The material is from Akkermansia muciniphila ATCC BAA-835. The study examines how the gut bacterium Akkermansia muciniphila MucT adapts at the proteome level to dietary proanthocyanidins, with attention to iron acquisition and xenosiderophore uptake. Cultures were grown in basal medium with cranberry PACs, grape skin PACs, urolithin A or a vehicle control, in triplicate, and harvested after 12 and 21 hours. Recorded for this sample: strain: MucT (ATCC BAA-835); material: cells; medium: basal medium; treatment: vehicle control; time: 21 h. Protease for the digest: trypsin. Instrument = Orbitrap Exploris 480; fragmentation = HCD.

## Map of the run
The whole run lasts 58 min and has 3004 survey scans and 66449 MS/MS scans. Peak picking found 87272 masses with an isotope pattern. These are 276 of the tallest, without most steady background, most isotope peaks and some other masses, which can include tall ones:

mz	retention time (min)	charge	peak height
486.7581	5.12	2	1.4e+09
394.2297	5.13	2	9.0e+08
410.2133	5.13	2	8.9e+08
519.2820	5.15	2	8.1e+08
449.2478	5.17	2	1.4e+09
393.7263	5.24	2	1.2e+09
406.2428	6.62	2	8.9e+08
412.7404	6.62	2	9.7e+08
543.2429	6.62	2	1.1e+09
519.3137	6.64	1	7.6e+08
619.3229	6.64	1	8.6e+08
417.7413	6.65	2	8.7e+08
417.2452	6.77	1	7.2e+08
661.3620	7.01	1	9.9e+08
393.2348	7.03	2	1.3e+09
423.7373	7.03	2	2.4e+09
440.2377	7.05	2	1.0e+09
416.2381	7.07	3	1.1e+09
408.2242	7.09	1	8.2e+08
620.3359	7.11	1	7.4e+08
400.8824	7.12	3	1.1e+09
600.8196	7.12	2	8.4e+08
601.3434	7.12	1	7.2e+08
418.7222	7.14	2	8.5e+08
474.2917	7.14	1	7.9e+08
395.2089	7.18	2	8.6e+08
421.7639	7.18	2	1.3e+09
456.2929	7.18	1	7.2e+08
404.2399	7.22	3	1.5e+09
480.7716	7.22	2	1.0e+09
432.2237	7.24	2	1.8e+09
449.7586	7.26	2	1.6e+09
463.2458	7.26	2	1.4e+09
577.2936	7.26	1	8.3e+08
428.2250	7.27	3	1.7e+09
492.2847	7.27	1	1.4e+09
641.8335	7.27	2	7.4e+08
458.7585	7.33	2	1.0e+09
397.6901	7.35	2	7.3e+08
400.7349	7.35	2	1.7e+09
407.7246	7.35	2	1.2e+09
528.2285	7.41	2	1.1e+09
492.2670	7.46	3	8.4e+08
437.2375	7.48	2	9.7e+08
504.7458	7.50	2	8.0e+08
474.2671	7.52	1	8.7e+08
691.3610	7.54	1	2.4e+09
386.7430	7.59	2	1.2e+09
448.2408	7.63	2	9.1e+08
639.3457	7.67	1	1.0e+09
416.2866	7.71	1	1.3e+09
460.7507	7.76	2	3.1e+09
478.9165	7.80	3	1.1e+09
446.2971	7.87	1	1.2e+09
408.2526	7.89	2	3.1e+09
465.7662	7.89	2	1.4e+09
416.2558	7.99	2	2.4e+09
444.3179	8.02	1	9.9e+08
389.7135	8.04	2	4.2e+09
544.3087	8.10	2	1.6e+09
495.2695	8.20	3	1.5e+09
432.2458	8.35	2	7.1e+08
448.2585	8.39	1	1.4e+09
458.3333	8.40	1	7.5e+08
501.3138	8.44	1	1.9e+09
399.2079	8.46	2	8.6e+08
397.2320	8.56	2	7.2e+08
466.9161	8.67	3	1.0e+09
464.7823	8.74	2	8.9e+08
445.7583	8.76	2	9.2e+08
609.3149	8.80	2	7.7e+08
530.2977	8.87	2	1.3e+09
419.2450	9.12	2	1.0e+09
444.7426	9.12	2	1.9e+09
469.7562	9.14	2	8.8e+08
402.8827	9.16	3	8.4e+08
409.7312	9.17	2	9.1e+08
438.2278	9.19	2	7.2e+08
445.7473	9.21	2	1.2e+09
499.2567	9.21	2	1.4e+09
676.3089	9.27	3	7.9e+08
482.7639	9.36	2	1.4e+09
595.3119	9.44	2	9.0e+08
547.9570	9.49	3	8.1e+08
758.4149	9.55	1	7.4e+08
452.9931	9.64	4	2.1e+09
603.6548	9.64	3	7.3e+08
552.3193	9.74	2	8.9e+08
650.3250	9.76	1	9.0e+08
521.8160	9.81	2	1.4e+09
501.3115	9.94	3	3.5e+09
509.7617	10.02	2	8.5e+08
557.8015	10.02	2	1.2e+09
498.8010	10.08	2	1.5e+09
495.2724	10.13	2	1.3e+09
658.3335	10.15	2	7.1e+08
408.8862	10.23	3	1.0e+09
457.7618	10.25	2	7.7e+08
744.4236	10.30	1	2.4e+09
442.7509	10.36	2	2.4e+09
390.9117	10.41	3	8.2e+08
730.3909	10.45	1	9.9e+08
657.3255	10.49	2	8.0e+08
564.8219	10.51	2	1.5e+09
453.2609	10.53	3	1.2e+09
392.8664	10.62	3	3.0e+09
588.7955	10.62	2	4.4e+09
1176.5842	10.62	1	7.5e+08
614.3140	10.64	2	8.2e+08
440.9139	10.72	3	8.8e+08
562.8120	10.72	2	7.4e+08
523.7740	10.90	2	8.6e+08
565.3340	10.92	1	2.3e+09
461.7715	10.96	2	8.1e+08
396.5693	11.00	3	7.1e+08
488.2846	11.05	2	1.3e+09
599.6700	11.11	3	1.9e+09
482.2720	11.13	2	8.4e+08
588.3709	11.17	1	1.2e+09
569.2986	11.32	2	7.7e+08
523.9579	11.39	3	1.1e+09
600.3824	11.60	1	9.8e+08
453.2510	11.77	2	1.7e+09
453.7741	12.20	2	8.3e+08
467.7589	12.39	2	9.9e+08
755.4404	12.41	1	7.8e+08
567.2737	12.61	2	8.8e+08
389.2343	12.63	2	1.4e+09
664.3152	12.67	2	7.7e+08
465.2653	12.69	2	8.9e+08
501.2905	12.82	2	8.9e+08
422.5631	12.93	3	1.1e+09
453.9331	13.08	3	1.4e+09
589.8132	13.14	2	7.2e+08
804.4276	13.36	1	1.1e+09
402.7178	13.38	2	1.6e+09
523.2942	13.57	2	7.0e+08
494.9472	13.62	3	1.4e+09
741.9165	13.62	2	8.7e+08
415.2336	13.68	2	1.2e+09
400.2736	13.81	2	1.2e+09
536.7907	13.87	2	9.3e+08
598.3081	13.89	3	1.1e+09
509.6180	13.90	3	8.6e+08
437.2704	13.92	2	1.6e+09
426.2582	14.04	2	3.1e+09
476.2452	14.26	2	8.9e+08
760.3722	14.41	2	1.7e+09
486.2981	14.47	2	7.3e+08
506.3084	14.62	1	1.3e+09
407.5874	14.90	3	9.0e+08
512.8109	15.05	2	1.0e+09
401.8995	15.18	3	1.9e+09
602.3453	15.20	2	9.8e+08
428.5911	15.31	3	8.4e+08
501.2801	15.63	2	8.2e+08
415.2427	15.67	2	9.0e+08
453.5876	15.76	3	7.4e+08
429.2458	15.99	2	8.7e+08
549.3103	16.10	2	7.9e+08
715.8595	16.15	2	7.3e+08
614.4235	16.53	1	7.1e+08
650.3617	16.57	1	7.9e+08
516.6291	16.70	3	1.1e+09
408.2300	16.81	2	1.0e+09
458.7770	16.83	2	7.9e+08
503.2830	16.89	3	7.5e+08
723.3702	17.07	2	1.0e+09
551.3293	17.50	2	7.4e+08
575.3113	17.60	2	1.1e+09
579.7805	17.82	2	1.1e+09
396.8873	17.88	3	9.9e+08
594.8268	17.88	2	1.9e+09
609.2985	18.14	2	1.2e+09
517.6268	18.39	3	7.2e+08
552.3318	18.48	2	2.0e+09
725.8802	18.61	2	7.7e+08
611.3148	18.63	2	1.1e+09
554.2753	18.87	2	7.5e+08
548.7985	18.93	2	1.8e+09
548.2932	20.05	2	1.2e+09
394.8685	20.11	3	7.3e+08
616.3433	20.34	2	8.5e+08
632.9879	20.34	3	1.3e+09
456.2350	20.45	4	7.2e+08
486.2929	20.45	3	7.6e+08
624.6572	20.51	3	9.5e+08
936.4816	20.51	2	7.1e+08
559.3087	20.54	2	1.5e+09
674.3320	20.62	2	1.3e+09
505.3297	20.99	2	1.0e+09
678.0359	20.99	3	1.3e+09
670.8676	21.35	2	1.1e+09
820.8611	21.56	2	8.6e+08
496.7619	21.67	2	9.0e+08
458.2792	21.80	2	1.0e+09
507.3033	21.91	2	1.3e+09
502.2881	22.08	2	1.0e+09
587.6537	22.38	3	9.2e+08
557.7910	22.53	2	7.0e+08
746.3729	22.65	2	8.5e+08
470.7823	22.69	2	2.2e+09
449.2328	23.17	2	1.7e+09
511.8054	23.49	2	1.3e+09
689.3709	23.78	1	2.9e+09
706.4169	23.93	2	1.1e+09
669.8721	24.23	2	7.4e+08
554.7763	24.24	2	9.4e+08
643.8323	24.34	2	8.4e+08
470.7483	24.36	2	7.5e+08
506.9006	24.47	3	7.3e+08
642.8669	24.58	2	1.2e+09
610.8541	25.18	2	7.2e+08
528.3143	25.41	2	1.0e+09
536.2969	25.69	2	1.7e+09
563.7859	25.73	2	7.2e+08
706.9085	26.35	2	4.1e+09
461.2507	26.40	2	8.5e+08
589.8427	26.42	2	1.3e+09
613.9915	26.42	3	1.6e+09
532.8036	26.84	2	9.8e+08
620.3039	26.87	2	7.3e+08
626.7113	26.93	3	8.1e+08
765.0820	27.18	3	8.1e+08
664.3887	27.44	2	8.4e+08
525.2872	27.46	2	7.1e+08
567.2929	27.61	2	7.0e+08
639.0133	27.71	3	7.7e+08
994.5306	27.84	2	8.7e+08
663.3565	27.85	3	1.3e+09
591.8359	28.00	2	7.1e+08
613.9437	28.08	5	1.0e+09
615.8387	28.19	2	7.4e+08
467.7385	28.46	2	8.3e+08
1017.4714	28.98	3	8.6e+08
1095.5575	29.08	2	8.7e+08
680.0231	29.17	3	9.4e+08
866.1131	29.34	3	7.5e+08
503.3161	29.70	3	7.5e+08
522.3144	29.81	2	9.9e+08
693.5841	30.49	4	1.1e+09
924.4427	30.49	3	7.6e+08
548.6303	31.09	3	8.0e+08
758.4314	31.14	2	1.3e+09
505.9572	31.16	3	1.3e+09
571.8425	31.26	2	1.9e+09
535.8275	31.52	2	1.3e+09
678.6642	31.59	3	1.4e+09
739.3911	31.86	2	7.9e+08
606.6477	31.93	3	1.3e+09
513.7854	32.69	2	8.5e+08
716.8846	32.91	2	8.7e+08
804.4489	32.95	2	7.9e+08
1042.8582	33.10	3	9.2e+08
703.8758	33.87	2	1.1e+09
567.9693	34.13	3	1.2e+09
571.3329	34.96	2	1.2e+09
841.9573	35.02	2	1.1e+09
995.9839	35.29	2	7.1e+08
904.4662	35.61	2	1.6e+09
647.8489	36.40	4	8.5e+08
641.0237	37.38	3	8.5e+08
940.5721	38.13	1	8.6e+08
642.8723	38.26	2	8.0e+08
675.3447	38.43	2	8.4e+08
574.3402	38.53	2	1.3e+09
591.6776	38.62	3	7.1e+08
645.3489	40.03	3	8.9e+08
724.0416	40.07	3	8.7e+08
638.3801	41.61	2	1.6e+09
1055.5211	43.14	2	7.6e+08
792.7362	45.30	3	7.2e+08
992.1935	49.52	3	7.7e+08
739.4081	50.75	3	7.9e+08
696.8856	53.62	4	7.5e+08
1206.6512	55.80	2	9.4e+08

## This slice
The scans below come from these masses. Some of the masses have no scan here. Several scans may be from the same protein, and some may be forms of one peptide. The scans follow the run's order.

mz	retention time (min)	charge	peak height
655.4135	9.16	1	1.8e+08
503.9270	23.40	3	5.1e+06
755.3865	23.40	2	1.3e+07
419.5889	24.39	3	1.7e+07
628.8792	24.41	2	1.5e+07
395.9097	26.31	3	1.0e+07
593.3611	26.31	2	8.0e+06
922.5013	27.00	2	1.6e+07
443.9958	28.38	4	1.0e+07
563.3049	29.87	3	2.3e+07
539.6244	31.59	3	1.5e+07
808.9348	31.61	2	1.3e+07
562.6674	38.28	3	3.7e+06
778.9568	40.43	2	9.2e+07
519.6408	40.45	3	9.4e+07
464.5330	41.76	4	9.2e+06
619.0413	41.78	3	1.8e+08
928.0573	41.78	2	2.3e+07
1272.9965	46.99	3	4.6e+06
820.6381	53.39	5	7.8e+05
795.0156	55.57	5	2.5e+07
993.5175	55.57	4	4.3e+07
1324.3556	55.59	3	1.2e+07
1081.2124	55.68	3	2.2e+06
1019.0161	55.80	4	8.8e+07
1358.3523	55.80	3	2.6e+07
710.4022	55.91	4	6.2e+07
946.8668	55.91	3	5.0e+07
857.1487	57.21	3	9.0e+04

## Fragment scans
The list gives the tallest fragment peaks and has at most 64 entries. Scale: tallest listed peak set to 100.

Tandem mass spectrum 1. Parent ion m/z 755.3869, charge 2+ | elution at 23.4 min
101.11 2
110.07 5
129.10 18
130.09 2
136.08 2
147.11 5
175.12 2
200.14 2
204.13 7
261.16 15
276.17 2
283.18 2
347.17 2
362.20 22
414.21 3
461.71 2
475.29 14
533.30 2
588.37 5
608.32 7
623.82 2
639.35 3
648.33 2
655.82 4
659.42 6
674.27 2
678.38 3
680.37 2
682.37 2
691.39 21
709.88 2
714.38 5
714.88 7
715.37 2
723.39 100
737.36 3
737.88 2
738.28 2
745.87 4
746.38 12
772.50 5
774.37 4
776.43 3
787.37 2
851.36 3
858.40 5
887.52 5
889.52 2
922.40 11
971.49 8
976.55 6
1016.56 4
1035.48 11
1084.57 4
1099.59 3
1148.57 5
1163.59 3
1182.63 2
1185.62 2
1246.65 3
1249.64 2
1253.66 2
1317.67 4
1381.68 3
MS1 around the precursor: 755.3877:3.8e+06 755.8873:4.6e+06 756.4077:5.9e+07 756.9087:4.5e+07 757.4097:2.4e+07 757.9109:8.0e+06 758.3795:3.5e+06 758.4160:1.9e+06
Proposed peptide: KAM[Oxidation]M[Oxidation]EDIAILTGGK (almost certain)
Labelled peaks:
y1	147.11
y2	204.13
y3	261.16
y4	362.20
y5	475.29
y6	588.37
y8	772.50
y9	887.52
y10	1016.56
y11	1163.59
y12^2+	655.82
y13	1381.68
b2	200.14
b3	347.17
b6	738.28
b7	851.36
b8	922.40
b8^2+	461.71
b9	1035.48
b10	1148.57
y1-18	129.10
y1-17	130.09
y11-64	1099.59
y12-64^2+	623.82
y13-64	1317.67
b3-64	283.18
b7-64	787.37
b8-64	858.40
b9-64	971.49
b10-64	1084.57
b11-64	1185.62
a1	101.11
prec-64^2+	723.39
prec-18^2+	746.38

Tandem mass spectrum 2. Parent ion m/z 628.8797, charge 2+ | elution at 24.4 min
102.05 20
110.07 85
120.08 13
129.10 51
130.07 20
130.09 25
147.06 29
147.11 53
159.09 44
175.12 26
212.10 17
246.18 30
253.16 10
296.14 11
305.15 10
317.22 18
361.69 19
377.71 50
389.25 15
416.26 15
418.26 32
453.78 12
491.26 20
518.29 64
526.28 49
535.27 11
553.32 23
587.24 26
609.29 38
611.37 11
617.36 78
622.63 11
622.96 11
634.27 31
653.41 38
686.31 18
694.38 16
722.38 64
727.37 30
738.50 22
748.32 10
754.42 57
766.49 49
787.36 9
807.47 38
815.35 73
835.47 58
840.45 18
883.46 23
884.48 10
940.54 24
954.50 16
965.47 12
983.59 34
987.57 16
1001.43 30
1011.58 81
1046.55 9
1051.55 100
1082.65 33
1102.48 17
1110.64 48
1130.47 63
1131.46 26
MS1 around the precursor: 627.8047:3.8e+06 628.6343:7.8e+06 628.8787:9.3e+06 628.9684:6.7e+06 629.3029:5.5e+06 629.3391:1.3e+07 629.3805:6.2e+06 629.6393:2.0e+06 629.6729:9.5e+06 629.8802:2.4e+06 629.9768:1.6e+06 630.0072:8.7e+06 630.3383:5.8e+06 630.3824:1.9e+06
Proposed peptide: LRGVLNIC[Propionamide]AVK (highly likely)
Labelled peaks:
y1	147.11
y2	246.18
y3	317.22
y4	491.26
y9	987.57
b6	653.41
b7	766.49
b8	940.54
b9	1011.58
b10	1110.64
y1-18	129.10
y1-17	130.09
b2-17	253.16
a7	738.50
a9	983.59
a10	1082.65

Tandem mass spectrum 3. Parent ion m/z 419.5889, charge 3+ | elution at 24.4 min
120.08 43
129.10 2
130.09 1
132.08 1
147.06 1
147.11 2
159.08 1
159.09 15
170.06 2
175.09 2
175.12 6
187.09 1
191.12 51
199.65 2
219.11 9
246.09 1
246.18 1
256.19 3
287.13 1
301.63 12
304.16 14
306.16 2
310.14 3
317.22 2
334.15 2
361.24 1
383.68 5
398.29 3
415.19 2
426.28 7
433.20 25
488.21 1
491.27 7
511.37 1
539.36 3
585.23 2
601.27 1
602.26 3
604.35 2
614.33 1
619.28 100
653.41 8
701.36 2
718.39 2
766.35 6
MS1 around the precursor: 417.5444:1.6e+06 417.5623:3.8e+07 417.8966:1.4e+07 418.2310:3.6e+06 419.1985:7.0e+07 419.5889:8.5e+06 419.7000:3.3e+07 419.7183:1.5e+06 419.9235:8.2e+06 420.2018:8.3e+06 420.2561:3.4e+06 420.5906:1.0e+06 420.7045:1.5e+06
Proposed peptide: LRGVLNIC[Propionamide]AVK (about even)
Labelled peaks:
y1	147.11
y2	246.18
y3	317.22
y4	491.27
y5	604.35
y6	718.39
b4	426.28
b5	539.36
b6	653.41
y1-18	129.10
y1-17	130.09
y6-17	701.36
a4	398.29
a5	511.37

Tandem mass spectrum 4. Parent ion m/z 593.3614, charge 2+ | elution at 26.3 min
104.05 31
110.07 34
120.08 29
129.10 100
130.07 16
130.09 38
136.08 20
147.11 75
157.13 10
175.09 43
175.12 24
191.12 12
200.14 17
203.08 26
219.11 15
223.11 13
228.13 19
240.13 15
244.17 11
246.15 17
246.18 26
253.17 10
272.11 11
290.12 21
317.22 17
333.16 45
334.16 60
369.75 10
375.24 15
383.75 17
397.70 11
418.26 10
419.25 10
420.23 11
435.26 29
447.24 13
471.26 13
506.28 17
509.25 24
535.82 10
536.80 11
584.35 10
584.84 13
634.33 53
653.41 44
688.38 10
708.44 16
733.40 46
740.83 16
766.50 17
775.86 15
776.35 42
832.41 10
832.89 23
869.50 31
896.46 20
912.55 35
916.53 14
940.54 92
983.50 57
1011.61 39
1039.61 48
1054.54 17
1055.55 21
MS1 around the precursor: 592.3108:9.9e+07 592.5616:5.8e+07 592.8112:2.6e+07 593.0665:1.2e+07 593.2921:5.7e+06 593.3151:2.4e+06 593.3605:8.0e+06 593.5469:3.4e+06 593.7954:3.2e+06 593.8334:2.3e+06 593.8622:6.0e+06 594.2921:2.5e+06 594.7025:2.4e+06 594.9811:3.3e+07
Against scan 2, the neutral mass is about 71.04 Da lighter. The peaks in common include scan 2's b6, b7, y1, y2 and y3. Moved by the same mass: scan 2's b8 to 869.50, b9 to 940.54, b10 to 1039.61, y4 to 420.23, y9 to 916.53.
Proposed peptide: LRGVLNICAVK (almost certain)
Labelled peaks:
y1	147.11
y2	246.18
y3	317.22
y4	420.23
y9	916.53
b6	653.41
b7	766.50
b7^2+	383.75
b8	869.50
b8^2+	435.26
b9	940.54
b10	1039.61
y1-18	129.10
y1-17	130.09
b2-17	253.17
b7-17^2+	375.24
a9	912.55
a10	1011.61
prec-17^2+	584.84
Probably co-isolated: MASYVQMSIR, charge 2, m/z 593.29; its peaks: y1 175.12, b2 203.08, b3 290.12, y4 506.28, y5 634.33, y6 733.40, y8 983.50, y9 1054.54

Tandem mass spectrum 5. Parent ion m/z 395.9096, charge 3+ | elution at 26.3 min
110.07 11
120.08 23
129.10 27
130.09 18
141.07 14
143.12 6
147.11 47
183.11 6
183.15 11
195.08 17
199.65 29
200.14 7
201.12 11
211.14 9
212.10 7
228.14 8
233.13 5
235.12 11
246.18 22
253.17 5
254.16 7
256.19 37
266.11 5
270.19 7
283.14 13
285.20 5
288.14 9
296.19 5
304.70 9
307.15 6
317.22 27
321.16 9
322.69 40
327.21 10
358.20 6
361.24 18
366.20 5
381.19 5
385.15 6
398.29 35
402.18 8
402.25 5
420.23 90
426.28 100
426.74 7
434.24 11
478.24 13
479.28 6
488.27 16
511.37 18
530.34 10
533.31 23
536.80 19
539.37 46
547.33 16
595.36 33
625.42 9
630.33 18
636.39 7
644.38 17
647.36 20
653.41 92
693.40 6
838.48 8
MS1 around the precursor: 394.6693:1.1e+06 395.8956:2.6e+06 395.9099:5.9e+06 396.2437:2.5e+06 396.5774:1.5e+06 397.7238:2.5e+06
The same neutral mass as scan 4, in a different charge state and at about the same time. The peaks in common include scan 4's b6, y1, y2, y3 and y4.
Proposed peptide: LRGVLNICAVK (almost certain)
Labelled peaks:
y1	147.11
y2	246.18
y3	317.22
y4	420.23
y5	533.31
y6	647.36
b2	270.19
b3	327.21
b4	426.28
b5	539.37
b6	653.41
y1-18	129.10
y1-17	130.09
y6-17	630.33
b2-17	253.17
b6-17	636.39
b8-17^2+	426.74
a4	398.29
a5	511.37
a6	625.42
internal LN-28	200.14
internal LN	228.14
internal ICA	288.14
internal NICA	402.18

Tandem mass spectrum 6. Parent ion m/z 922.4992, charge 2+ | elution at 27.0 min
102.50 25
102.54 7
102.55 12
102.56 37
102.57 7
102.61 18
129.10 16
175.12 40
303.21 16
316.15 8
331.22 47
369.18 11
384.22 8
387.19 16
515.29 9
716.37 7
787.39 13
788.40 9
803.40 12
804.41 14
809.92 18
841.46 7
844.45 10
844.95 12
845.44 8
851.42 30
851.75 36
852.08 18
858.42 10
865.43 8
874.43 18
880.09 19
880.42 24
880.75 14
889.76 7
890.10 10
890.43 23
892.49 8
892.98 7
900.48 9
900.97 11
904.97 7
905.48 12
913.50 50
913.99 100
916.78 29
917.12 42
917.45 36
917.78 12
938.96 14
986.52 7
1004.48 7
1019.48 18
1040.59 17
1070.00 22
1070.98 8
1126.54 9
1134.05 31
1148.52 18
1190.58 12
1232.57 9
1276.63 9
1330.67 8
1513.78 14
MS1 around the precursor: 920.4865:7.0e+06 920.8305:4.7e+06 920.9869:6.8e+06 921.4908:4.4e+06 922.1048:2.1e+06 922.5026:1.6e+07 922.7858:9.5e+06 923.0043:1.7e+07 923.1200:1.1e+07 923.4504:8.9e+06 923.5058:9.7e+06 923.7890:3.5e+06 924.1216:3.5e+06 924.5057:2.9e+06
Proposed peptide: GVLNIC[Propionamide]AVKAPGFGDRR (about even)
Labelled peaks:
y1	175.12
y2	331.22
y7	804.41
y15^2+	844.45
b4	384.22
b8	841.46
b10	1040.59
b15	1513.78
y7-17	787.39
y8-17	858.42
y9-17	986.52
y12-17	1330.67
a2	129.10
prec-18^2+	913.50
prec-17^2+	913.99
y15^2+ iso1	844.95

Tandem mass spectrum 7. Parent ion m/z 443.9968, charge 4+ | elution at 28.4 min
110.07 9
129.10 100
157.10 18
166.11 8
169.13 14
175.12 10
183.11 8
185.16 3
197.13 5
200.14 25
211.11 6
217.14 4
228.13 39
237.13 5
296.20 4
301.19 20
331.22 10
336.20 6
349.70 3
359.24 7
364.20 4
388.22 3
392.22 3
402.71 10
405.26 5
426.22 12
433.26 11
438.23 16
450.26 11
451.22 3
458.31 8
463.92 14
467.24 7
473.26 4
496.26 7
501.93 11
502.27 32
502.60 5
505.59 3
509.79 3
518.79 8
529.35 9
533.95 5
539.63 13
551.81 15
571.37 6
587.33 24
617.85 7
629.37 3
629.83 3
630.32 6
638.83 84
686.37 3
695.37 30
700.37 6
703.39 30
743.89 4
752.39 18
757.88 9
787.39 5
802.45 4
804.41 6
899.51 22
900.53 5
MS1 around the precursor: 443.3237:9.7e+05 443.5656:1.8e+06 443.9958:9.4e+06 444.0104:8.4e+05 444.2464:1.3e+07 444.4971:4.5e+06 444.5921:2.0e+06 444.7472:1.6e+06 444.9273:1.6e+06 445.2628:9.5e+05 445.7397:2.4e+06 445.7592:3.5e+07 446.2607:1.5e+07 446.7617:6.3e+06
Proposed peptide: GVLNICAVKAPGFGDRR (almost certain)
Labelled peaks:
y1	175.12
y2	331.22
y2^2+	166.11
y7	804.41
y7^2+	402.71
y8^2+	438.23
y9^2+	502.27
y10^2+	551.81
y11^2+	587.33
y12^2+	638.83
y12^3+	426.22
y13^2+	695.37
y13^3+	463.92
y14^2+	752.39
y14^3+	501.93
y15^3+	539.63
b2	157.10
y12-18^2+	629.83
y12-17^2+	630.32
y13-18^2+	686.37
y14-17^2+	743.89
a2	129.10
internal KA	200.14
internal LN	228.13

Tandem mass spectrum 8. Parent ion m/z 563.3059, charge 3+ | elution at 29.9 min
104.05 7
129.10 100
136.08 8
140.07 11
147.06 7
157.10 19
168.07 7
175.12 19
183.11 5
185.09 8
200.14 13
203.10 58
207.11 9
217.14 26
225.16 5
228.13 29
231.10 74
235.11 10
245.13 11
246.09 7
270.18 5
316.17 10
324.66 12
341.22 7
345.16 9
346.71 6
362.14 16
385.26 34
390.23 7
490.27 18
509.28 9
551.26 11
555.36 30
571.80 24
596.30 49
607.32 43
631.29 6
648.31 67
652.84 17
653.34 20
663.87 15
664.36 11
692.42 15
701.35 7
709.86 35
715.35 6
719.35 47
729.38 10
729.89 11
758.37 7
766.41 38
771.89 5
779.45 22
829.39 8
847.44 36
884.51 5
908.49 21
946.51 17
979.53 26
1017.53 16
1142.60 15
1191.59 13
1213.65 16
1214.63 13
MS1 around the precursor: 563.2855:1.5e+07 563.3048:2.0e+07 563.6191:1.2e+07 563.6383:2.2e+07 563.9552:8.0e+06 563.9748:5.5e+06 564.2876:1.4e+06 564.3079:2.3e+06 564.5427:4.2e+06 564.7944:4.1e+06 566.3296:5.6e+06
Relative to scan 7, this peptide measures about 85.06 Da lighter. Shared peaks include scan 7's b2 and y1. Shifted by that mass, divided by the ion's charge: scan 7's y7 to 719.35, y10^2+ to 509.28, y12^2+ to 596.30 (y11^2+ here), y13^2+ to 652.84 (y12^2+ here), y14^2+ to 709.86 (y13^2+ here).
Proposed peptide: GVLNIC[Propionamide]AVKAPGFGDR (more likely than not)
Labelled peaks:
y1	175.12
y5	551.26
y6	648.31
y6^2+	324.66
y7	719.35
y8	847.44
y9	946.51
y10^2+	509.28
y11	1191.59
y11^2+	596.30
y12^2+	652.84
y13^2+	709.86
y14^2+	766.41
b2	157.10
b3	270.18
y6-17	631.29
y13-17^2+	701.35
b6-18	653.34
a2	129.10
internal KA	200.14
internal LN	228.13
internal C[Propionamide]A	246.09
internal LNI	341.22
internal C[Propionamide]AV	345.16

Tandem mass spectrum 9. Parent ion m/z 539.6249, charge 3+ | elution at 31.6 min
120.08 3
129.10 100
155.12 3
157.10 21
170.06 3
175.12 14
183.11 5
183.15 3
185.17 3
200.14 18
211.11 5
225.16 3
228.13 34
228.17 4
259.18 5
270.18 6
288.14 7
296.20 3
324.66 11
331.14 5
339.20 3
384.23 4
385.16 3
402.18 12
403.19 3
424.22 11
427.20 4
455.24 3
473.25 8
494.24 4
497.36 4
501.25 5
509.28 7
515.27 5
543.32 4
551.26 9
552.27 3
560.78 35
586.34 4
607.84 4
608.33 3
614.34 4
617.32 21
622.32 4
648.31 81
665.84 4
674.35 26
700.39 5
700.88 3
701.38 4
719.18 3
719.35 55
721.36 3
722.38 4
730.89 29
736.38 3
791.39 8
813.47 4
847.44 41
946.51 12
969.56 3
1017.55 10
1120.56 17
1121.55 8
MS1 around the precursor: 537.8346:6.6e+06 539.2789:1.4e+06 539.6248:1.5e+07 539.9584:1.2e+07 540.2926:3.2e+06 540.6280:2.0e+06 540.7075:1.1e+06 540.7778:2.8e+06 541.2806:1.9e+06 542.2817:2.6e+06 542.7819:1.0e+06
Against scan 7, this peptide measures about 156.11 Da lighter. The peaks in common include that scan's b2 and y1. Shifted by that mass, divided by the ion's charge: that scan's y7 to 648.31 (y6 here), y7^2+ to 324.66 (y6^2+ here), y9^2+ to 424.22 (y8^2+ here), y11^2+ to 509.28 (y10^2+ here), y12^2+ to 560.78 (y11^2+ here).
Proposed peptide: GVLNICAVKAPGFGDR (almost certain)
Labelled peaks:
y1	175.12
y4	494.24
y5	551.26
y6	648.31
y6^2+	324.66
y7	719.35
y8	847.44
y8^2+	424.22
y9	946.51
y10	1017.55
y10^2+	509.28
y11	1120.56
y11^2+	560.78
y12^2+	617.32
y13^2+	674.35
y14^2+	730.89
b2	157.10
b3	270.18
b4	384.23
b10	969.56
y11-17^2+	552.27
y13-17^2+	665.84
y14-17^2+	722.38
a2	129.10
internal KA	200.14
internal LN	228.13
internal VK	228.17
internal ICA	288.14
internal NIC	331.14
internal NICA	402.18
immonium F	120.08

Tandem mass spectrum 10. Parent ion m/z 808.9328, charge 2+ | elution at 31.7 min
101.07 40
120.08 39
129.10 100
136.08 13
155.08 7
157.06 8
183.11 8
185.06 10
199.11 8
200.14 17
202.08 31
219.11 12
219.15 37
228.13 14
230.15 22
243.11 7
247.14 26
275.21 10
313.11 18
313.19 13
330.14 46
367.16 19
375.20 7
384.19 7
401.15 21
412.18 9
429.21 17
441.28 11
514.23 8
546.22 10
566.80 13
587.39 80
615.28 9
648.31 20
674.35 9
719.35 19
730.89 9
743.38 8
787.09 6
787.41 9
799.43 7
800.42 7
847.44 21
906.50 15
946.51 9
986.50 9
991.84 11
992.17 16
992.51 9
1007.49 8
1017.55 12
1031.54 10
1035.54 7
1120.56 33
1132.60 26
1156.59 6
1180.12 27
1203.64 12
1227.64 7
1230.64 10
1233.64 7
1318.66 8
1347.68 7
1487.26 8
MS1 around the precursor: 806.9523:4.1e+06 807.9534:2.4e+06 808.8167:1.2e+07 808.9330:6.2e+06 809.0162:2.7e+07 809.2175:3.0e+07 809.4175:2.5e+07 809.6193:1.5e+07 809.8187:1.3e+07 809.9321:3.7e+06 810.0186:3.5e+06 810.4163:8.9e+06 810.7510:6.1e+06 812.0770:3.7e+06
The same neutral mass as scan 9, in a different charge state and at about the same time. The peaks in common include scan 9's y6, y7, y8, y9, y10, y11, y13^2+ and y14^2+.
Proposed peptide: GVLNICAVKAPGFGDR (almost certain)
Labelled peaks:
y6	648.31
y7	719.35
y8	847.44
y9	946.51
y10	1017.55
y11	1120.56
y12	1233.64
y13	1347.68
y13^2+	674.35
y14^2+	730.89
y3-17	330.14
a2	129.10
prec-17^2+	800.42
immonium F	120.08

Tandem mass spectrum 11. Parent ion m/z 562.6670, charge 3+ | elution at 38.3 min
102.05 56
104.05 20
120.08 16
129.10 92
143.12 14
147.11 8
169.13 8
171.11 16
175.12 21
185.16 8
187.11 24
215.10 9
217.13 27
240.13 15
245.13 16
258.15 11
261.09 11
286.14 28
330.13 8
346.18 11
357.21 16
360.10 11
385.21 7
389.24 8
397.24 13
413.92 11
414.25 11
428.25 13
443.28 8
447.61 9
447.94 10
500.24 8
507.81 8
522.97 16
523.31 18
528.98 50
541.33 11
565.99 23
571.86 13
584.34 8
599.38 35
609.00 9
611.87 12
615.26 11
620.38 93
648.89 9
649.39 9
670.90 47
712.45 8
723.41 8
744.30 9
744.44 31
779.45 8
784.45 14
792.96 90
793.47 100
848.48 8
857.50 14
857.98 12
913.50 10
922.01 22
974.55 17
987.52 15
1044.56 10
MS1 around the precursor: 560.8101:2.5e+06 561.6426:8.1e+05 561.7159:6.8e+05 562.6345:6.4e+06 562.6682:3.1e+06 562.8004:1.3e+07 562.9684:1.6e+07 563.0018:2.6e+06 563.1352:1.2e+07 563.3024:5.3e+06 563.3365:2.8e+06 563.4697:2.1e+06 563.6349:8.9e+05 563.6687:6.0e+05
Proposed peptide: KIN[Deamidated]NLKDFLPLLEK (more likely than not); KINN[Deamidated]LKDFLPLLEK (less likely)
Labelled peaks (top candidate):
y1	147.11
y3	389.24
y5	599.38
y6	712.45
y8	974.55
y13^2+	779.45
b3	357.21
b5	584.34
b11^2+	649.39
y1-18	129.10
y2-18	258.15
immonium E	102.05
immonium F	120.08

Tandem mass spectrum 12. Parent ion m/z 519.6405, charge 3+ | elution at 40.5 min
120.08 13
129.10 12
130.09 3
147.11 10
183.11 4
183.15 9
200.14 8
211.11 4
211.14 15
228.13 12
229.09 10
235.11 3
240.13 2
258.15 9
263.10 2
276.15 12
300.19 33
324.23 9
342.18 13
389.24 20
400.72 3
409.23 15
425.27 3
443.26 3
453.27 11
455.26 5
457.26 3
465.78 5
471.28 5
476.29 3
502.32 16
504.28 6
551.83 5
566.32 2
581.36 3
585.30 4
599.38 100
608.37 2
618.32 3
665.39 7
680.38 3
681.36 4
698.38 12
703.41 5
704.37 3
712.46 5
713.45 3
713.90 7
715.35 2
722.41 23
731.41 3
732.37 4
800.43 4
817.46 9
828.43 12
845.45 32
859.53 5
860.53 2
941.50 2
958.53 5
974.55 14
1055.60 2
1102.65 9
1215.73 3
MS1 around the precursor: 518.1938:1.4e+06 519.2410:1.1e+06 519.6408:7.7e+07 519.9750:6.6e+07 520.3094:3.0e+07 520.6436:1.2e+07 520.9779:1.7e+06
Proposed peptide: INNLKDFLPLLEK (almost certain)
Labelled peaks:
y1	147.11
y2	276.15
y3	389.24
y4	502.32
y5	599.38
y5^2+	300.19
y6	712.46
y7	859.53
y8	974.55
y9	1102.65
y9^2+	551.83
y10	1215.73
y10^2+	608.37
y11^2+	665.39
y12^2+	722.41
b2	228.13
b3	342.18
b4	455.26
b6	698.38
b7	845.45
b8	958.53
y1-18	129.10
y1-17	130.09
y2-18	258.15
y5-18	581.36
y12-17^2+	713.90
b2-17	211.11
b5-17	566.32
b6-18	680.38
b6-17	681.36
b7-17	828.43
a2	200.14
a7	817.46
internal LP-28	183.15
internal LP	211.14
internal NN	229.09
internal DF-28	235.11
internal DF	263.10
internal LPL	324.23
internal PLLE	453.27
internal LKDF	504.28
immonium F	120.08

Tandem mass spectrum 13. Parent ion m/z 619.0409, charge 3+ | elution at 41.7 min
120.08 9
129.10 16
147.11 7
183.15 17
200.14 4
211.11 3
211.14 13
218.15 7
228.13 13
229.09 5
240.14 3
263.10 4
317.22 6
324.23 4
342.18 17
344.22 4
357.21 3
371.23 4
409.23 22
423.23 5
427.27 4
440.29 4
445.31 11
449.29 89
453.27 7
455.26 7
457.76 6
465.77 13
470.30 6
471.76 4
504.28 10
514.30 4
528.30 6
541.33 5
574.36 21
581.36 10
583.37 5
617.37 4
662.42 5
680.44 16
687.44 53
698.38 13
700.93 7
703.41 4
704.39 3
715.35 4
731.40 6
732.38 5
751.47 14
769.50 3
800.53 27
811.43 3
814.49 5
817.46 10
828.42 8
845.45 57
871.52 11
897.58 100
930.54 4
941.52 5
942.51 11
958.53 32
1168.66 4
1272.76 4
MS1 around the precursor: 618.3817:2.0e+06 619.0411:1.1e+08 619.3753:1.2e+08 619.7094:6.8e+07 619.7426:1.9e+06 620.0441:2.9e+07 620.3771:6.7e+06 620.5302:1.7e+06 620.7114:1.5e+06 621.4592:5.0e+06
Against scan 12, this peptide measures about 298.20 Da heavier. Shared peaks include scan 12's b2, b3, b4, b6, b7, b8 and y1. Moved by the same mass, divided by the ion's charge: that scan's y2 to 574.36 (y5 here), y3 to 687.44 (y6 here), y4 to 800.53 (y7 here), y5 to 897.58 (y8 here), y5^2+ to 449.29 (y8^2+ here).
Proposed peptide: INNLKDFLPLLEKVAK (almost certain)
Labelled peaks:
y1	147.11
y2	218.15
y3	317.22
y4	445.31
y5	574.36
y6	687.44
y6^2+	344.22
y7	800.53
y8	897.58
y8^2+	449.29
y11	1272.76
y12^2+	700.93
y14^2+	814.49
y15^2+	871.52
b2	228.13
b3	342.18
b4	455.26
b6	698.38
b7	845.45
b7^2+	423.23
b8	958.53
b9^2+	528.30
b10	1168.66
y1-18	129.10
y8-18^2+	440.29
b2-17	211.11
b7-17	828.42
a2	200.14
a4	427.27
a7	817.46
a8	930.54
internal LP-28	183.15
internal LP	211.14
internal NN	229.09
internal DF	263.10
internal LPL	324.23
internal LKD	357.21
internal LEK	371.23
internal PLLE	453.27
internal LEKV	470.30
internal LKDF	504.28
internal PLLEK	581.36
internal PLLEKV	680.44
immonium F	120.08

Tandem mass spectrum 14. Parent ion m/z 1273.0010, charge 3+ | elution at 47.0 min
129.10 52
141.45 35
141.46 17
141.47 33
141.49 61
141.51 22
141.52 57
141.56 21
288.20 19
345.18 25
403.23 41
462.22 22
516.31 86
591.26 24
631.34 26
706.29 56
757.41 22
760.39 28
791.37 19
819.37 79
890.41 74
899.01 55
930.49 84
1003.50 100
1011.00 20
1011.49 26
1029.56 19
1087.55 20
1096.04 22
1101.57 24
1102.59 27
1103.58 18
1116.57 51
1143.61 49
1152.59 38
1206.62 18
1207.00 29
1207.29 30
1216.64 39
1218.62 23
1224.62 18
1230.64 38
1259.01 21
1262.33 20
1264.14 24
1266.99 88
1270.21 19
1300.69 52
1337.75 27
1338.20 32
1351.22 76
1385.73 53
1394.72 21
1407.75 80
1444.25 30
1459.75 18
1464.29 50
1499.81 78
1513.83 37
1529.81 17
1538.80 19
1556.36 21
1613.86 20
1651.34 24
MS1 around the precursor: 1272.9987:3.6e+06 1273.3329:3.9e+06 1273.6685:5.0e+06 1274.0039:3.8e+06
Proposed peptide: KAMMEDIAILTGGKCITEDLGIKLENVGIEDLGQAK (almost certain)
Labelled peaks:
y4	403.23
y5	516.31
y6	631.34
y7	760.39
y9	930.49
y10	1029.56
y11	1143.61
y13	1385.73
y14	1513.83
y14^2+	757.41
y17^2+	899.01
y25^2+	1300.69
y26^2+	1351.22
y27^2+	1407.75
y28^2+	1464.29
y29^2+	1499.81
y30^2+	1556.36
y31^2+	1613.86
y34^3+	1206.62
b4	462.22
b5	591.26
b6	706.29
b7	819.37
b8	890.41
b9	1003.50
b10	1116.57
b14	1459.75
b19^2+	1011.00
b21^2+	1096.04
b22^2+	1152.59
b23^2+	1216.64
b26^2+	1394.72
b27^2+	1444.25
b31^2+	1651.34
y1-18	129.10
a7	791.37
prec-18^3+	1266.99

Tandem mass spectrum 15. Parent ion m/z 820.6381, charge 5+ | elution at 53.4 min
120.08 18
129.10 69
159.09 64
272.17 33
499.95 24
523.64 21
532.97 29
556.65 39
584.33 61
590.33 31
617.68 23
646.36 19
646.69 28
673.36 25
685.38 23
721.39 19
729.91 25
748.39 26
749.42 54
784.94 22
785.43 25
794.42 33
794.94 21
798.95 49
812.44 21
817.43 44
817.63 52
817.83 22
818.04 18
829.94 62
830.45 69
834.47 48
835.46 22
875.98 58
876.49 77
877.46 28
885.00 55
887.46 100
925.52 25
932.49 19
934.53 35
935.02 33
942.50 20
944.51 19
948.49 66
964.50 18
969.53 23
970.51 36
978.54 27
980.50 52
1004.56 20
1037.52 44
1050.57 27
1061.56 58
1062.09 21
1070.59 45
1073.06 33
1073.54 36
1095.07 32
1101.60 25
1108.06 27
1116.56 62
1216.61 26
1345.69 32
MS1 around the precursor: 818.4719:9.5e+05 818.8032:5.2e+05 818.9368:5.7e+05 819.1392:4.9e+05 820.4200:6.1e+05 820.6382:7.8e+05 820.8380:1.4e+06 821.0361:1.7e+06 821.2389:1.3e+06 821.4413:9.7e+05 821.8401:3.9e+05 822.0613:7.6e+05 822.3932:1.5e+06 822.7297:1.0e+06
Proposed peptide: KISKPVDSSKEVAQVATVSANWDAEIGNIIAEAMDKVGK (highly likely)
Labelled peaks:
y7	748.39
y8	877.46
y9	948.49
y10	1061.56
y13	1345.69
y13^2+	673.36
y14^2+	729.91
y15^2+	794.42
y16^2+	829.94
y17^2+	887.46
y18^2+	980.50
y19^2+	1037.52
y20^2+	1073.06
y21^2+	1116.56
y23^2+	1216.61
b13^2+	685.38
b14^2+	749.42
b14^3+	499.95
b15^2+	798.95
b15^3+	532.97
b16^2+	834.47
b16^3+	556.65
b17^2+	885.00
b17^3+	590.33
b18^2+	934.53
b21^2+	1070.59
y1-18	129.10
y14-17^2+	721.39
y15-18^2+	785.43
y21-17^2+	1108.06
b17-18^2+	875.98
b17-17^2+	876.49
b18-18^2+	925.52
b19-17^2+	969.53
b20-18^2+	1004.56
b21-17^2+	1062.09
immonium W	159.09
y16^2+ iso1	830.45

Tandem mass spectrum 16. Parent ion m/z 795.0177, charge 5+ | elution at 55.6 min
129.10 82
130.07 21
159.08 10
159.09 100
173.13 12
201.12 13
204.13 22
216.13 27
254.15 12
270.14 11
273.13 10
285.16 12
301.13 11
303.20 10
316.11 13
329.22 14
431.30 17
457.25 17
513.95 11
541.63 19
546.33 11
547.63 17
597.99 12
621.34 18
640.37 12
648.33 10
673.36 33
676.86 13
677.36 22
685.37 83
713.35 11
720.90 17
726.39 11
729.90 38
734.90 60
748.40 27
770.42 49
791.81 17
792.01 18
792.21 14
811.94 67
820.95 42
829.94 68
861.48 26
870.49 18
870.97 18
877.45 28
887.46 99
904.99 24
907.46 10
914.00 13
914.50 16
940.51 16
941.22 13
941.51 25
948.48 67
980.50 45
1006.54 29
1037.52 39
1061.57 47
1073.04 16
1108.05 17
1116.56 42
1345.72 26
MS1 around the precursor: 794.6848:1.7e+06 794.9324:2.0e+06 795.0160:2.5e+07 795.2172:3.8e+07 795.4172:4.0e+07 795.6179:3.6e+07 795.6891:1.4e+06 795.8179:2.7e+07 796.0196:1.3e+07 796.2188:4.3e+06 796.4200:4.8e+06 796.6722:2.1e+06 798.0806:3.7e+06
Relative to scan 15, the neutral mass is about 128.10 Da lighter. Recurring here: that scan's y13^2+, y14^2+, y16^2+, y17^2+, y18^2+, y19^2+, y20^2+ and y21^2+. Shifted by that mass, divided by the ion's charge: that scan's b13^2+ to 621.34 (b12^2+ here), b14^2+ to 685.37 (b13^2+ here), b14^3+ to 457.25 (b13^3+ here), b15^2+ to 734.90 (b14^2+ here), b16^2+ to 770.42 (b15^2+ here).
Proposed peptide: ISKPVDSSKEVAQVATVSANWDAEIGNIIAEAMDKVGK (almost certain)
Labelled peaks:
y2	204.13
y3	303.20
y4	431.30
y5	546.33
y6	677.36
y7	748.40
y8	877.45
y9	948.48
y10	1061.57
y13	1345.72
y13^2+	673.36
y14^2+	729.90
y16^2+	829.94
y17^2+	887.46
y18^2+	980.50
y19^2+	1037.52
y20^2+	1073.04
y21^2+	1116.56
b2	201.12
b3	329.22
b6	640.37
b12^2+	621.34
b13^2+	685.37
b13^3+	457.25
b14^2+	734.90
b15^2+	770.42
b15^3+	513.95
b16^2+	820.95
b16^3+	547.63
b17^2+	870.49
b18^2+	914.00
b20^2+	1006.54
y1-18	129.10
y14-18^2+	720.90
y21-17^2+	1108.05
b13-17^2+	676.86
b14-17^2+	726.39
b16-18^2+	811.94
b17-18^2+	861.48
b18-18^2+	904.99
b19-18^2+	940.51
a2	173.13
internal SA	159.08
internal SK	216.13
internal IGN	285.16
internal NW	301.13
internal DAE	316.11
immonium W	159.09
b18^2+ iso1	914.50

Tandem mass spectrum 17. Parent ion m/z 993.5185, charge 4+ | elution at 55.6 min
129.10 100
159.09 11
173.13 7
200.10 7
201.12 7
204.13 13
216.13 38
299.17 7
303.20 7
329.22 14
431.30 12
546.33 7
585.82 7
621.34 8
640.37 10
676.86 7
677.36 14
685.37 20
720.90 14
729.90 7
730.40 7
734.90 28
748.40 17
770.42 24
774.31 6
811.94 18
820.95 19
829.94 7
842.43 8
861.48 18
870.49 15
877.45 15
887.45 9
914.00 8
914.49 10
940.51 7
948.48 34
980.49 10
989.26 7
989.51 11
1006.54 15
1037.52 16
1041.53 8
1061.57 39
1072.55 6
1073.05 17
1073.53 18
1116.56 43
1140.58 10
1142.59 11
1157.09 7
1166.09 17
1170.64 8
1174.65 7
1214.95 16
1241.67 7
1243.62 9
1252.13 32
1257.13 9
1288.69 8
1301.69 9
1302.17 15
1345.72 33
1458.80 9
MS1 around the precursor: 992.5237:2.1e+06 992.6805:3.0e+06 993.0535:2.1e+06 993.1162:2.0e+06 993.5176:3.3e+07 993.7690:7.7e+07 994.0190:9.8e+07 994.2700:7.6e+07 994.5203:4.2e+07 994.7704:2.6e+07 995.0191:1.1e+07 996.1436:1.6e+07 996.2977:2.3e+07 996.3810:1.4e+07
Same neutral mass as scan 16, at another charge and at about the same time. The peaks in common include that scan's y10, y13, y14^2+, y16^2+, y17^2+, y18^2+, y19^2+ and y21^2+.
Proposed peptide: ISKPVDSSKEVAQVATVSANWDAEIGNIIAEAMDKVGK (almost certain)
Labelled peaks:
y2	204.13
y3	303.20
y4	431.30
y5	546.33
y6	677.36
y7	748.40
y8	877.45
y9	948.48
y10	1061.57
y11	1174.65
y12	1288.69
y13	1345.72
y14	1458.80
y14^2+	729.90
y16^2+	829.94
y17^2+	887.45
y18^2+	980.49
y19^2+	1037.52
y21^2+	1116.56
y22^2+	1166.09
y24^2+	1252.13
y35^3+	1214.95
b2	201.12
b3	329.22
b6	640.37
b11	1170.64
b11^2+	585.82
b12	1241.67
b12^2+	621.34
b13^2+	685.37
b14^2+	734.90
b15^2+	770.42
b16^2+	820.95
b17^2+	870.49
b18^2+	914.00
b20^2+	1006.54
b22^2+	1157.09
b24^2+	1257.13
y1-18	129.10
y7-18	730.40
y14-18^2+	720.90
y24-17^2+	1243.62
b13-17^2+	676.86
b16-18^2+	811.94
b17-18^2+	861.48
b19-18^2+	940.51
a2	173.13
prec-17^4+	989.26
internal AQ	200.10
internal SK	216.13
internal VAQ	299.17
immonium W	159.09
b18^2+ iso1	914.49
prec-17^4+ iso1	989.51

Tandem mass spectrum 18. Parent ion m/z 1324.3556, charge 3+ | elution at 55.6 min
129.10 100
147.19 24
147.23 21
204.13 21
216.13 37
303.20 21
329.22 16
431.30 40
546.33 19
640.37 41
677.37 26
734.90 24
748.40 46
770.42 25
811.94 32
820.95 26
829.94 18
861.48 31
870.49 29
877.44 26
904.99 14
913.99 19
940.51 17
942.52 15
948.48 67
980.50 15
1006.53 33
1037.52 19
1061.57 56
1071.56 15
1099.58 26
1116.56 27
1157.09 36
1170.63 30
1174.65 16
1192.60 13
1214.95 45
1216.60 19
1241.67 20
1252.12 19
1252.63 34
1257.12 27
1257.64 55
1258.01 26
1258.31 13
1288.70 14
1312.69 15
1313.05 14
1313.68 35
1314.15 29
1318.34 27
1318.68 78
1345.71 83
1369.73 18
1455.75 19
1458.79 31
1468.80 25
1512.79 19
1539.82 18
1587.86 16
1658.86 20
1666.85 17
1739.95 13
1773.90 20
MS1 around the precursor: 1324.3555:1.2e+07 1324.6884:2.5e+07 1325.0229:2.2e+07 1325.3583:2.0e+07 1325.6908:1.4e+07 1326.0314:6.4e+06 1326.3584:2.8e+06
Same neutral mass as scan 17, at another charge and at about the same time. The peaks in common include scan 17's y13, y14, y16^2+, y18^2+, y19^2+, y21^2+, y24^2+ and y35^3+.
Proposed peptide: ISKPVDSSKEVAQVATVSANWDAEIGNIIAEAMDKVGK (almost certain)
Labelled peaks:
y2	204.13
y3	303.20
y4	431.30
y5	546.33
y6	677.37
y7	748.40
y8	877.44
y9	948.48
y10	1061.57
y11	1174.65
y12	1288.70
y13	1345.71
y14	1458.79
y15	1587.86
y16	1658.86
y16^2+	829.94
y17	1773.90
y18^2+	980.50
y19^2+	1037.52
y21^2+	1116.56
y23^2+	1216.60
y24^2+	1252.12
y35^3+	1214.95
b3	329.22
b6	640.37
b9	942.52
b10	1071.56
b11	1170.63
b12	1241.67
b13	1369.73
b14	1468.80
b14^2+	734.90
b15	1539.82
b15^2+	770.42
b16^2+	820.95
b17	1739.95
b17^2+	870.49
b18^2+	913.99
b20^2+	1006.53
b21^2+	1099.58
b22^2+	1157.09
b23^2+	1192.60
b24^2+	1257.12
b25^2+	1313.68
b28^2+	1455.75
y1-18	129.10
b16-18^2+	811.94
b17-18^2+	861.48
b18-18^2+	904.99
b19-18^2+	940.51
prec-18^3+	1318.34
prec-17^3+	1318.68
internal SK	216.13

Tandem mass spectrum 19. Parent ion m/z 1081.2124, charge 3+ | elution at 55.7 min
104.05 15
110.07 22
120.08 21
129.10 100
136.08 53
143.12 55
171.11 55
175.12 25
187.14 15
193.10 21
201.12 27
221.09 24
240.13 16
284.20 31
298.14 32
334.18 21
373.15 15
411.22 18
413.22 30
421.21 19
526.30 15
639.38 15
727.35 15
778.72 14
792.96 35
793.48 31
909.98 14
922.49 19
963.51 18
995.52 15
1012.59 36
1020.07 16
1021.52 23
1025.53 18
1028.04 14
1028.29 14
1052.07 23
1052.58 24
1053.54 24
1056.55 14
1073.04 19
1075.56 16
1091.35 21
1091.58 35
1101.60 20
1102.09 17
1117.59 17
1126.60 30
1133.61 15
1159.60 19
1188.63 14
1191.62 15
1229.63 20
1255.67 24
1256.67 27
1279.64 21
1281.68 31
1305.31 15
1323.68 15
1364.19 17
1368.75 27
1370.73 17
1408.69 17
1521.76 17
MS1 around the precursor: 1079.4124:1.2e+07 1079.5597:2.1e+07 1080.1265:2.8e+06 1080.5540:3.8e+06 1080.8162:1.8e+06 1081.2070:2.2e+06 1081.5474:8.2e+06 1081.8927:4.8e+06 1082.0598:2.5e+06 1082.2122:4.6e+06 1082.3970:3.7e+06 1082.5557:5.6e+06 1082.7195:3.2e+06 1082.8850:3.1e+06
Proposed peptide: GYLSPYFVTNAETMEAVLENPYILIHEK (highly likely)
Labelled peaks:
y3	413.22
y4	526.30
y5	639.38
y8	1012.59
y10	1255.67
y11	1368.75
b2	221.09
b3	334.18
b4	421.21
y1-18	129.10
a2	193.10
internal AVL	284.20
immonium M	104.05
immonium H	110.07
immonium F	120.08
immonium Y	136.08
y10 iso1	1256.67

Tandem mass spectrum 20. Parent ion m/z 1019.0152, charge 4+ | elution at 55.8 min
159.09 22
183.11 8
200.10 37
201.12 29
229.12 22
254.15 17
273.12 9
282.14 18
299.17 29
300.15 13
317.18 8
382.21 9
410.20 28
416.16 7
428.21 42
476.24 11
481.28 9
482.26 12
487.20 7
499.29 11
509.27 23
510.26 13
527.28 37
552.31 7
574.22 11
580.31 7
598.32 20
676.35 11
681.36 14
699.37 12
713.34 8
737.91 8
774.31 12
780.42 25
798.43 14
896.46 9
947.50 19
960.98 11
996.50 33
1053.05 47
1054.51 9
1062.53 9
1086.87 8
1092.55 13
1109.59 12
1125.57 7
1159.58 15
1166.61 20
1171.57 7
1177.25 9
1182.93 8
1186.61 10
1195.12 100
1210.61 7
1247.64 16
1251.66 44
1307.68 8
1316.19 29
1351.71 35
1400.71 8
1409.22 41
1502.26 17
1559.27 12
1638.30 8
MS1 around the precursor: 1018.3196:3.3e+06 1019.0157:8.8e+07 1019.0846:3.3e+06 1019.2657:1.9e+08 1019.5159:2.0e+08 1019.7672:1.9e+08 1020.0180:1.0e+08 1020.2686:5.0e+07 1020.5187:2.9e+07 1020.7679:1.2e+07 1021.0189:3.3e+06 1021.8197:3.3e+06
Proposed peptide: EVAQVATVSANWDAEIGNIIAEAMDKVGKDGTITVEEAK (almost certain)
Labelled peaks:
y4	476.24
y6	676.35
y9	947.50
y10	1062.53
y12	1247.64
y14^2+	737.91
y17^2+	896.46
y18^2+	960.98
y19^2+	996.50
y20^2+	1053.05
y21^2+	1109.59
y22^2+	1166.61
y23^2+	1195.12
y24^2+	1251.66
y25^2+	1316.19
y26^2+	1351.71
y27^2+	1409.22
y28^2+	1502.26
y29^2+	1559.27
y31^2+	1638.30
y31^3+	1092.55
y32^3+	1125.57
y34^3+	1182.93
b2	229.12
b3	300.15
b4	428.21
b5	527.28
b6	598.32
b7	699.37
b8	798.43
y23-17^2+	1186.61
y25-17^2+	1307.68
y27-17^2+	1400.71
b3-18	282.14
b4-18	410.20
b5-18	509.27
b5-17	510.26
b6-18	580.31
b7-18	681.36
b8-18	780.42
a2	201.12
a5	499.29
internal AQ	200.10
internal SAN	273.12
internal VAQ	299.17
internal NWD	416.16
internal ANWD	487.20
immonium W	159.09

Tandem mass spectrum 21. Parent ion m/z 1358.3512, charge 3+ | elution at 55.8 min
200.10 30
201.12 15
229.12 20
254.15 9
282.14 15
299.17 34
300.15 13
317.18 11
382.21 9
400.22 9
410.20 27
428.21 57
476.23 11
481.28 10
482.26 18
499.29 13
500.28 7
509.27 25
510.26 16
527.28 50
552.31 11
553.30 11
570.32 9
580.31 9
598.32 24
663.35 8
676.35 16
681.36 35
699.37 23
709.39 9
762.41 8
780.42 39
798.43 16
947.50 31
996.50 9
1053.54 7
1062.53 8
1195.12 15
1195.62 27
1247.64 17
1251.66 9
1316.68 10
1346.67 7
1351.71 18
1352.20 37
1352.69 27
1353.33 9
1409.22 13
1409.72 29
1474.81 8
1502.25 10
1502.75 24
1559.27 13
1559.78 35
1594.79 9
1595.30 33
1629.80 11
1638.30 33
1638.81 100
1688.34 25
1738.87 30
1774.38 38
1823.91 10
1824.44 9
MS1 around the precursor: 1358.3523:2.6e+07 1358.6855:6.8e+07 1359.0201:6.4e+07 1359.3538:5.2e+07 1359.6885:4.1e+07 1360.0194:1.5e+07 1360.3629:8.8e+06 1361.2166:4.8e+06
Same neutral mass as scan 20, at another charge and at about the same time. The peaks in common include that scan's y19^2+, y23^2+, y24^2+, y26^2+, y27^2+, y28^2+, y29^2+ and y31^2+.
Proposed peptide: EVAQVATVSANWDAEIGNIIAEAMDKVGKDGTITVEEAK (almost certain)
Labelled peaks:
y4	476.23
y6	676.35
y9	947.50
y10	1062.53
y12	1247.64
y14	1474.81
y19^2+	996.50
y23^2+	1195.12
y24^2+	1251.66
y26^2+	1351.71
y27^2+	1409.22
y28^2+	1502.25
y29^2+	1559.27
y30^2+	1594.79
y31^2+	1638.30
b2	229.12
b3	300.15
b4	428.21
b5	527.28
b6	598.32
b7	699.37
b8	798.43
y31-17^2+	1629.80
b3-18	282.14
b4-18	410.20
b5-18	509.27
b6-18	580.31
b7-18	681.36
b8-18	780.42
a2	201.12
a4	400.22
a5	499.29
a6	570.32
internal AQ	200.10
internal VAQ	299.17
y23^2+ iso1	1195.62
y26^2+ iso1	1352.20
y27^2+ iso1	1409.72
y28^2+ iso1	1502.75
y29^2+ iso1	1559.78
y31^2+ iso1	1638.81

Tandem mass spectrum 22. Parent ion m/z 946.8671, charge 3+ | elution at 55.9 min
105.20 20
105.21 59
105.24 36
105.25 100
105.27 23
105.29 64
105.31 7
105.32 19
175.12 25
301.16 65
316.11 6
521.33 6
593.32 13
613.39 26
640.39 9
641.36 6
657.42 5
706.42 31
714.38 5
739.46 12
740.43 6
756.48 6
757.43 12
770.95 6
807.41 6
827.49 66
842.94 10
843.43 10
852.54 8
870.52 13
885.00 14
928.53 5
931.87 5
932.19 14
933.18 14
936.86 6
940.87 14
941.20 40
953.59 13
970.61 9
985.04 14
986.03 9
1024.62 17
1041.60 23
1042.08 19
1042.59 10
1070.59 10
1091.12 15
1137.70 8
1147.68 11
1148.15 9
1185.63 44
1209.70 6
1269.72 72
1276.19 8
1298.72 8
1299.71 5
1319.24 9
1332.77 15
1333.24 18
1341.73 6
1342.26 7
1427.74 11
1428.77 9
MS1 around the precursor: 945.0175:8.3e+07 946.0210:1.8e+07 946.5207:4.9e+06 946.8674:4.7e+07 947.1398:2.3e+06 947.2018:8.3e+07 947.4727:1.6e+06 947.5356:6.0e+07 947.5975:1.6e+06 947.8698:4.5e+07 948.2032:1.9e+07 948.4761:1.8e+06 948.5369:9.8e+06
Proposed peptide: SGRPFLVIAEDIEGEALATLVVNRLR (almost certain)
Labelled peaks:
y1	175.12
y5	657.42
y6	756.48
y8	970.61
y9^2+	521.33
y11^2+	613.39
y13^2+	706.42
y14^2+	770.95
y15^2+	827.49
y16^2+	885.00
y18^2+	985.04
y20^2+	1091.12
y23^2+	1269.72
b3	301.16
b7	757.43
b8	870.52
b10	1070.59
b11	1185.63
b11^2+	593.32
b12	1298.72
b13	1427.74
b13^2+	714.38
b15^2+	807.41
b16^2+	842.94
b24^2+	1276.19
y5-17	640.39
y6-17	739.46
y7-17	852.54
y8-17	953.59
y9-17	1024.62
y10-17	1137.70
b12-17^2+	641.36
prec-18^3+	940.87
prec-17^3+	941.20
internal AED	316.11

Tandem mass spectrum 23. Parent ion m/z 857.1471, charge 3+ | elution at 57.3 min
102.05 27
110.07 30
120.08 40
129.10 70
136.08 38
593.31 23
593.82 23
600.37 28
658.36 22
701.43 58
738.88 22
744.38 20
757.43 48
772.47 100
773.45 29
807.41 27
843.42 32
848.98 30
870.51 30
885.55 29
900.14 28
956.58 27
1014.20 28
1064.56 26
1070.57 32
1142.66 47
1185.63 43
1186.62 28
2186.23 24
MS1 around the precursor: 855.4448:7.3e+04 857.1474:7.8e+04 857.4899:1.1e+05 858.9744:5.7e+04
Relative to scan 22, the neutral mass is about 269.16 Da lighter. The peaks in common include that scan's b7, b8, b11, b11^2+ and b15^2+.
Proposed peptide: SGRPFLVIAEDIEGEALATLVVNR (highly likely)
Labelled peaks:
y5	600.37
y6	701.43
y7	772.47
y8	885.55
y9	956.58
y11	1142.66
b6	658.36
b7	757.43
b8	870.51
b11	1185.63
b11^2+	593.31
b15^2+	807.41
immonium E	102.05
immonium F	120.08
b11^2+ iso1	593.82

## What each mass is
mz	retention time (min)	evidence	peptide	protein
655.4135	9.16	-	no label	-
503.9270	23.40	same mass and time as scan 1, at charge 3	KAM[Oxidation]M[Oxidation]EDIAILTGGK	groEL
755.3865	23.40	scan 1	KAM[Oxidation]M[Oxidation]EDIAILTGGK	groEL
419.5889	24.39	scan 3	LRGVLNIC[Propionamide]AVK (only a guess)	groEL, if the peptide is right
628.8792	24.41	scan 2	LRGVLNIC[Propionamide]AVK	groEL
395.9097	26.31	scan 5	LRGVLNICAVK	groEL
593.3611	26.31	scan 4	LRGVLNICAVK	groEL
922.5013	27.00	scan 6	GVLNIC[Propionamide]AVKAPGFGDRR (only a guess)	groEL, if the peptide is right
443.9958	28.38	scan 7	GVLNICAVKAPGFGDRR	groEL
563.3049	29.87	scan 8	GVLNIC[Propionamide]AVKAPGFGDR (uncertain)	groEL, if the peptide is right
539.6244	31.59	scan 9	GVLNICAVKAPGFGDR	groEL
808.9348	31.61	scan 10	GVLNICAVKAPGFGDR	groEL
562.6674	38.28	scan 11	KIN[Deamidated]NLKDFLPLLEK (site uncertain)	groEL
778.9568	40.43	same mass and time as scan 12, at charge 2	INNLKDFLPLLEK	groEL
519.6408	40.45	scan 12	INNLKDFLPLLEK	groEL
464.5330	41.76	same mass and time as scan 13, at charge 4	INNLKDFLPLLEKVAK	groEL
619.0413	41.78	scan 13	INNLKDFLPLLEKVAK	groEL
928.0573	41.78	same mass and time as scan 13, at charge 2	INNLKDFLPLLEKVAK	groEL
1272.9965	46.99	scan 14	KAMMEDIAILTGGKCITEDLGIKLENVGIEDLGQAK	groEL
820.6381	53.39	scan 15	KISKPVDSSKEVAQVATVSANWDAEIGNIIAEAMDKVGK	groEL
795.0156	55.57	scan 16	ISKPVDSSKEVAQVATVSANWDAEIGNIIAEAMDKVGK	groEL
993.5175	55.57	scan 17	ISKPVDSSKEVAQVATVSANWDAEIGNIIAEAMDKVGK	groEL
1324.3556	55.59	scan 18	ISKPVDSSKEVAQVATVSANWDAEIGNIIAEAMDKVGK	groEL
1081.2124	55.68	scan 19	GYLSPYFVTNAETMEAVLENPYILIHEK	groEL
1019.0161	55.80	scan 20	EVAQVATVSANWDAEIGNIIAEAMDKVGKDGTITVEEAK	groEL
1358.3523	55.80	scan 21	EVAQVATVSANWDAEIGNIIAEAMDKVGKDGTITVEEAK	groEL
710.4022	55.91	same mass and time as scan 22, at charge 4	SGRPFLVIAEDIEGEALATLVVNRLR	groEL
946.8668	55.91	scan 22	SGRPFLVIAEDIEGEALATLVVNRLR	groEL
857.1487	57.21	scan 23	SGRPFLVIAEDIEGEALATLVVNR	groEL

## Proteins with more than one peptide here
- Scans 1, 2, 4, 5, 7, 9, 10, 11, 12, 13, 14, 15, 16, 17, 18, 19, 20, 21, 22 and 23: 14 peptides of Chaperonin GroEL (groEL, B2UKV8). These scans cover residues 132-180 and 197-320 of its 550 residues. Scans 3, 6 and 8 may belong here too.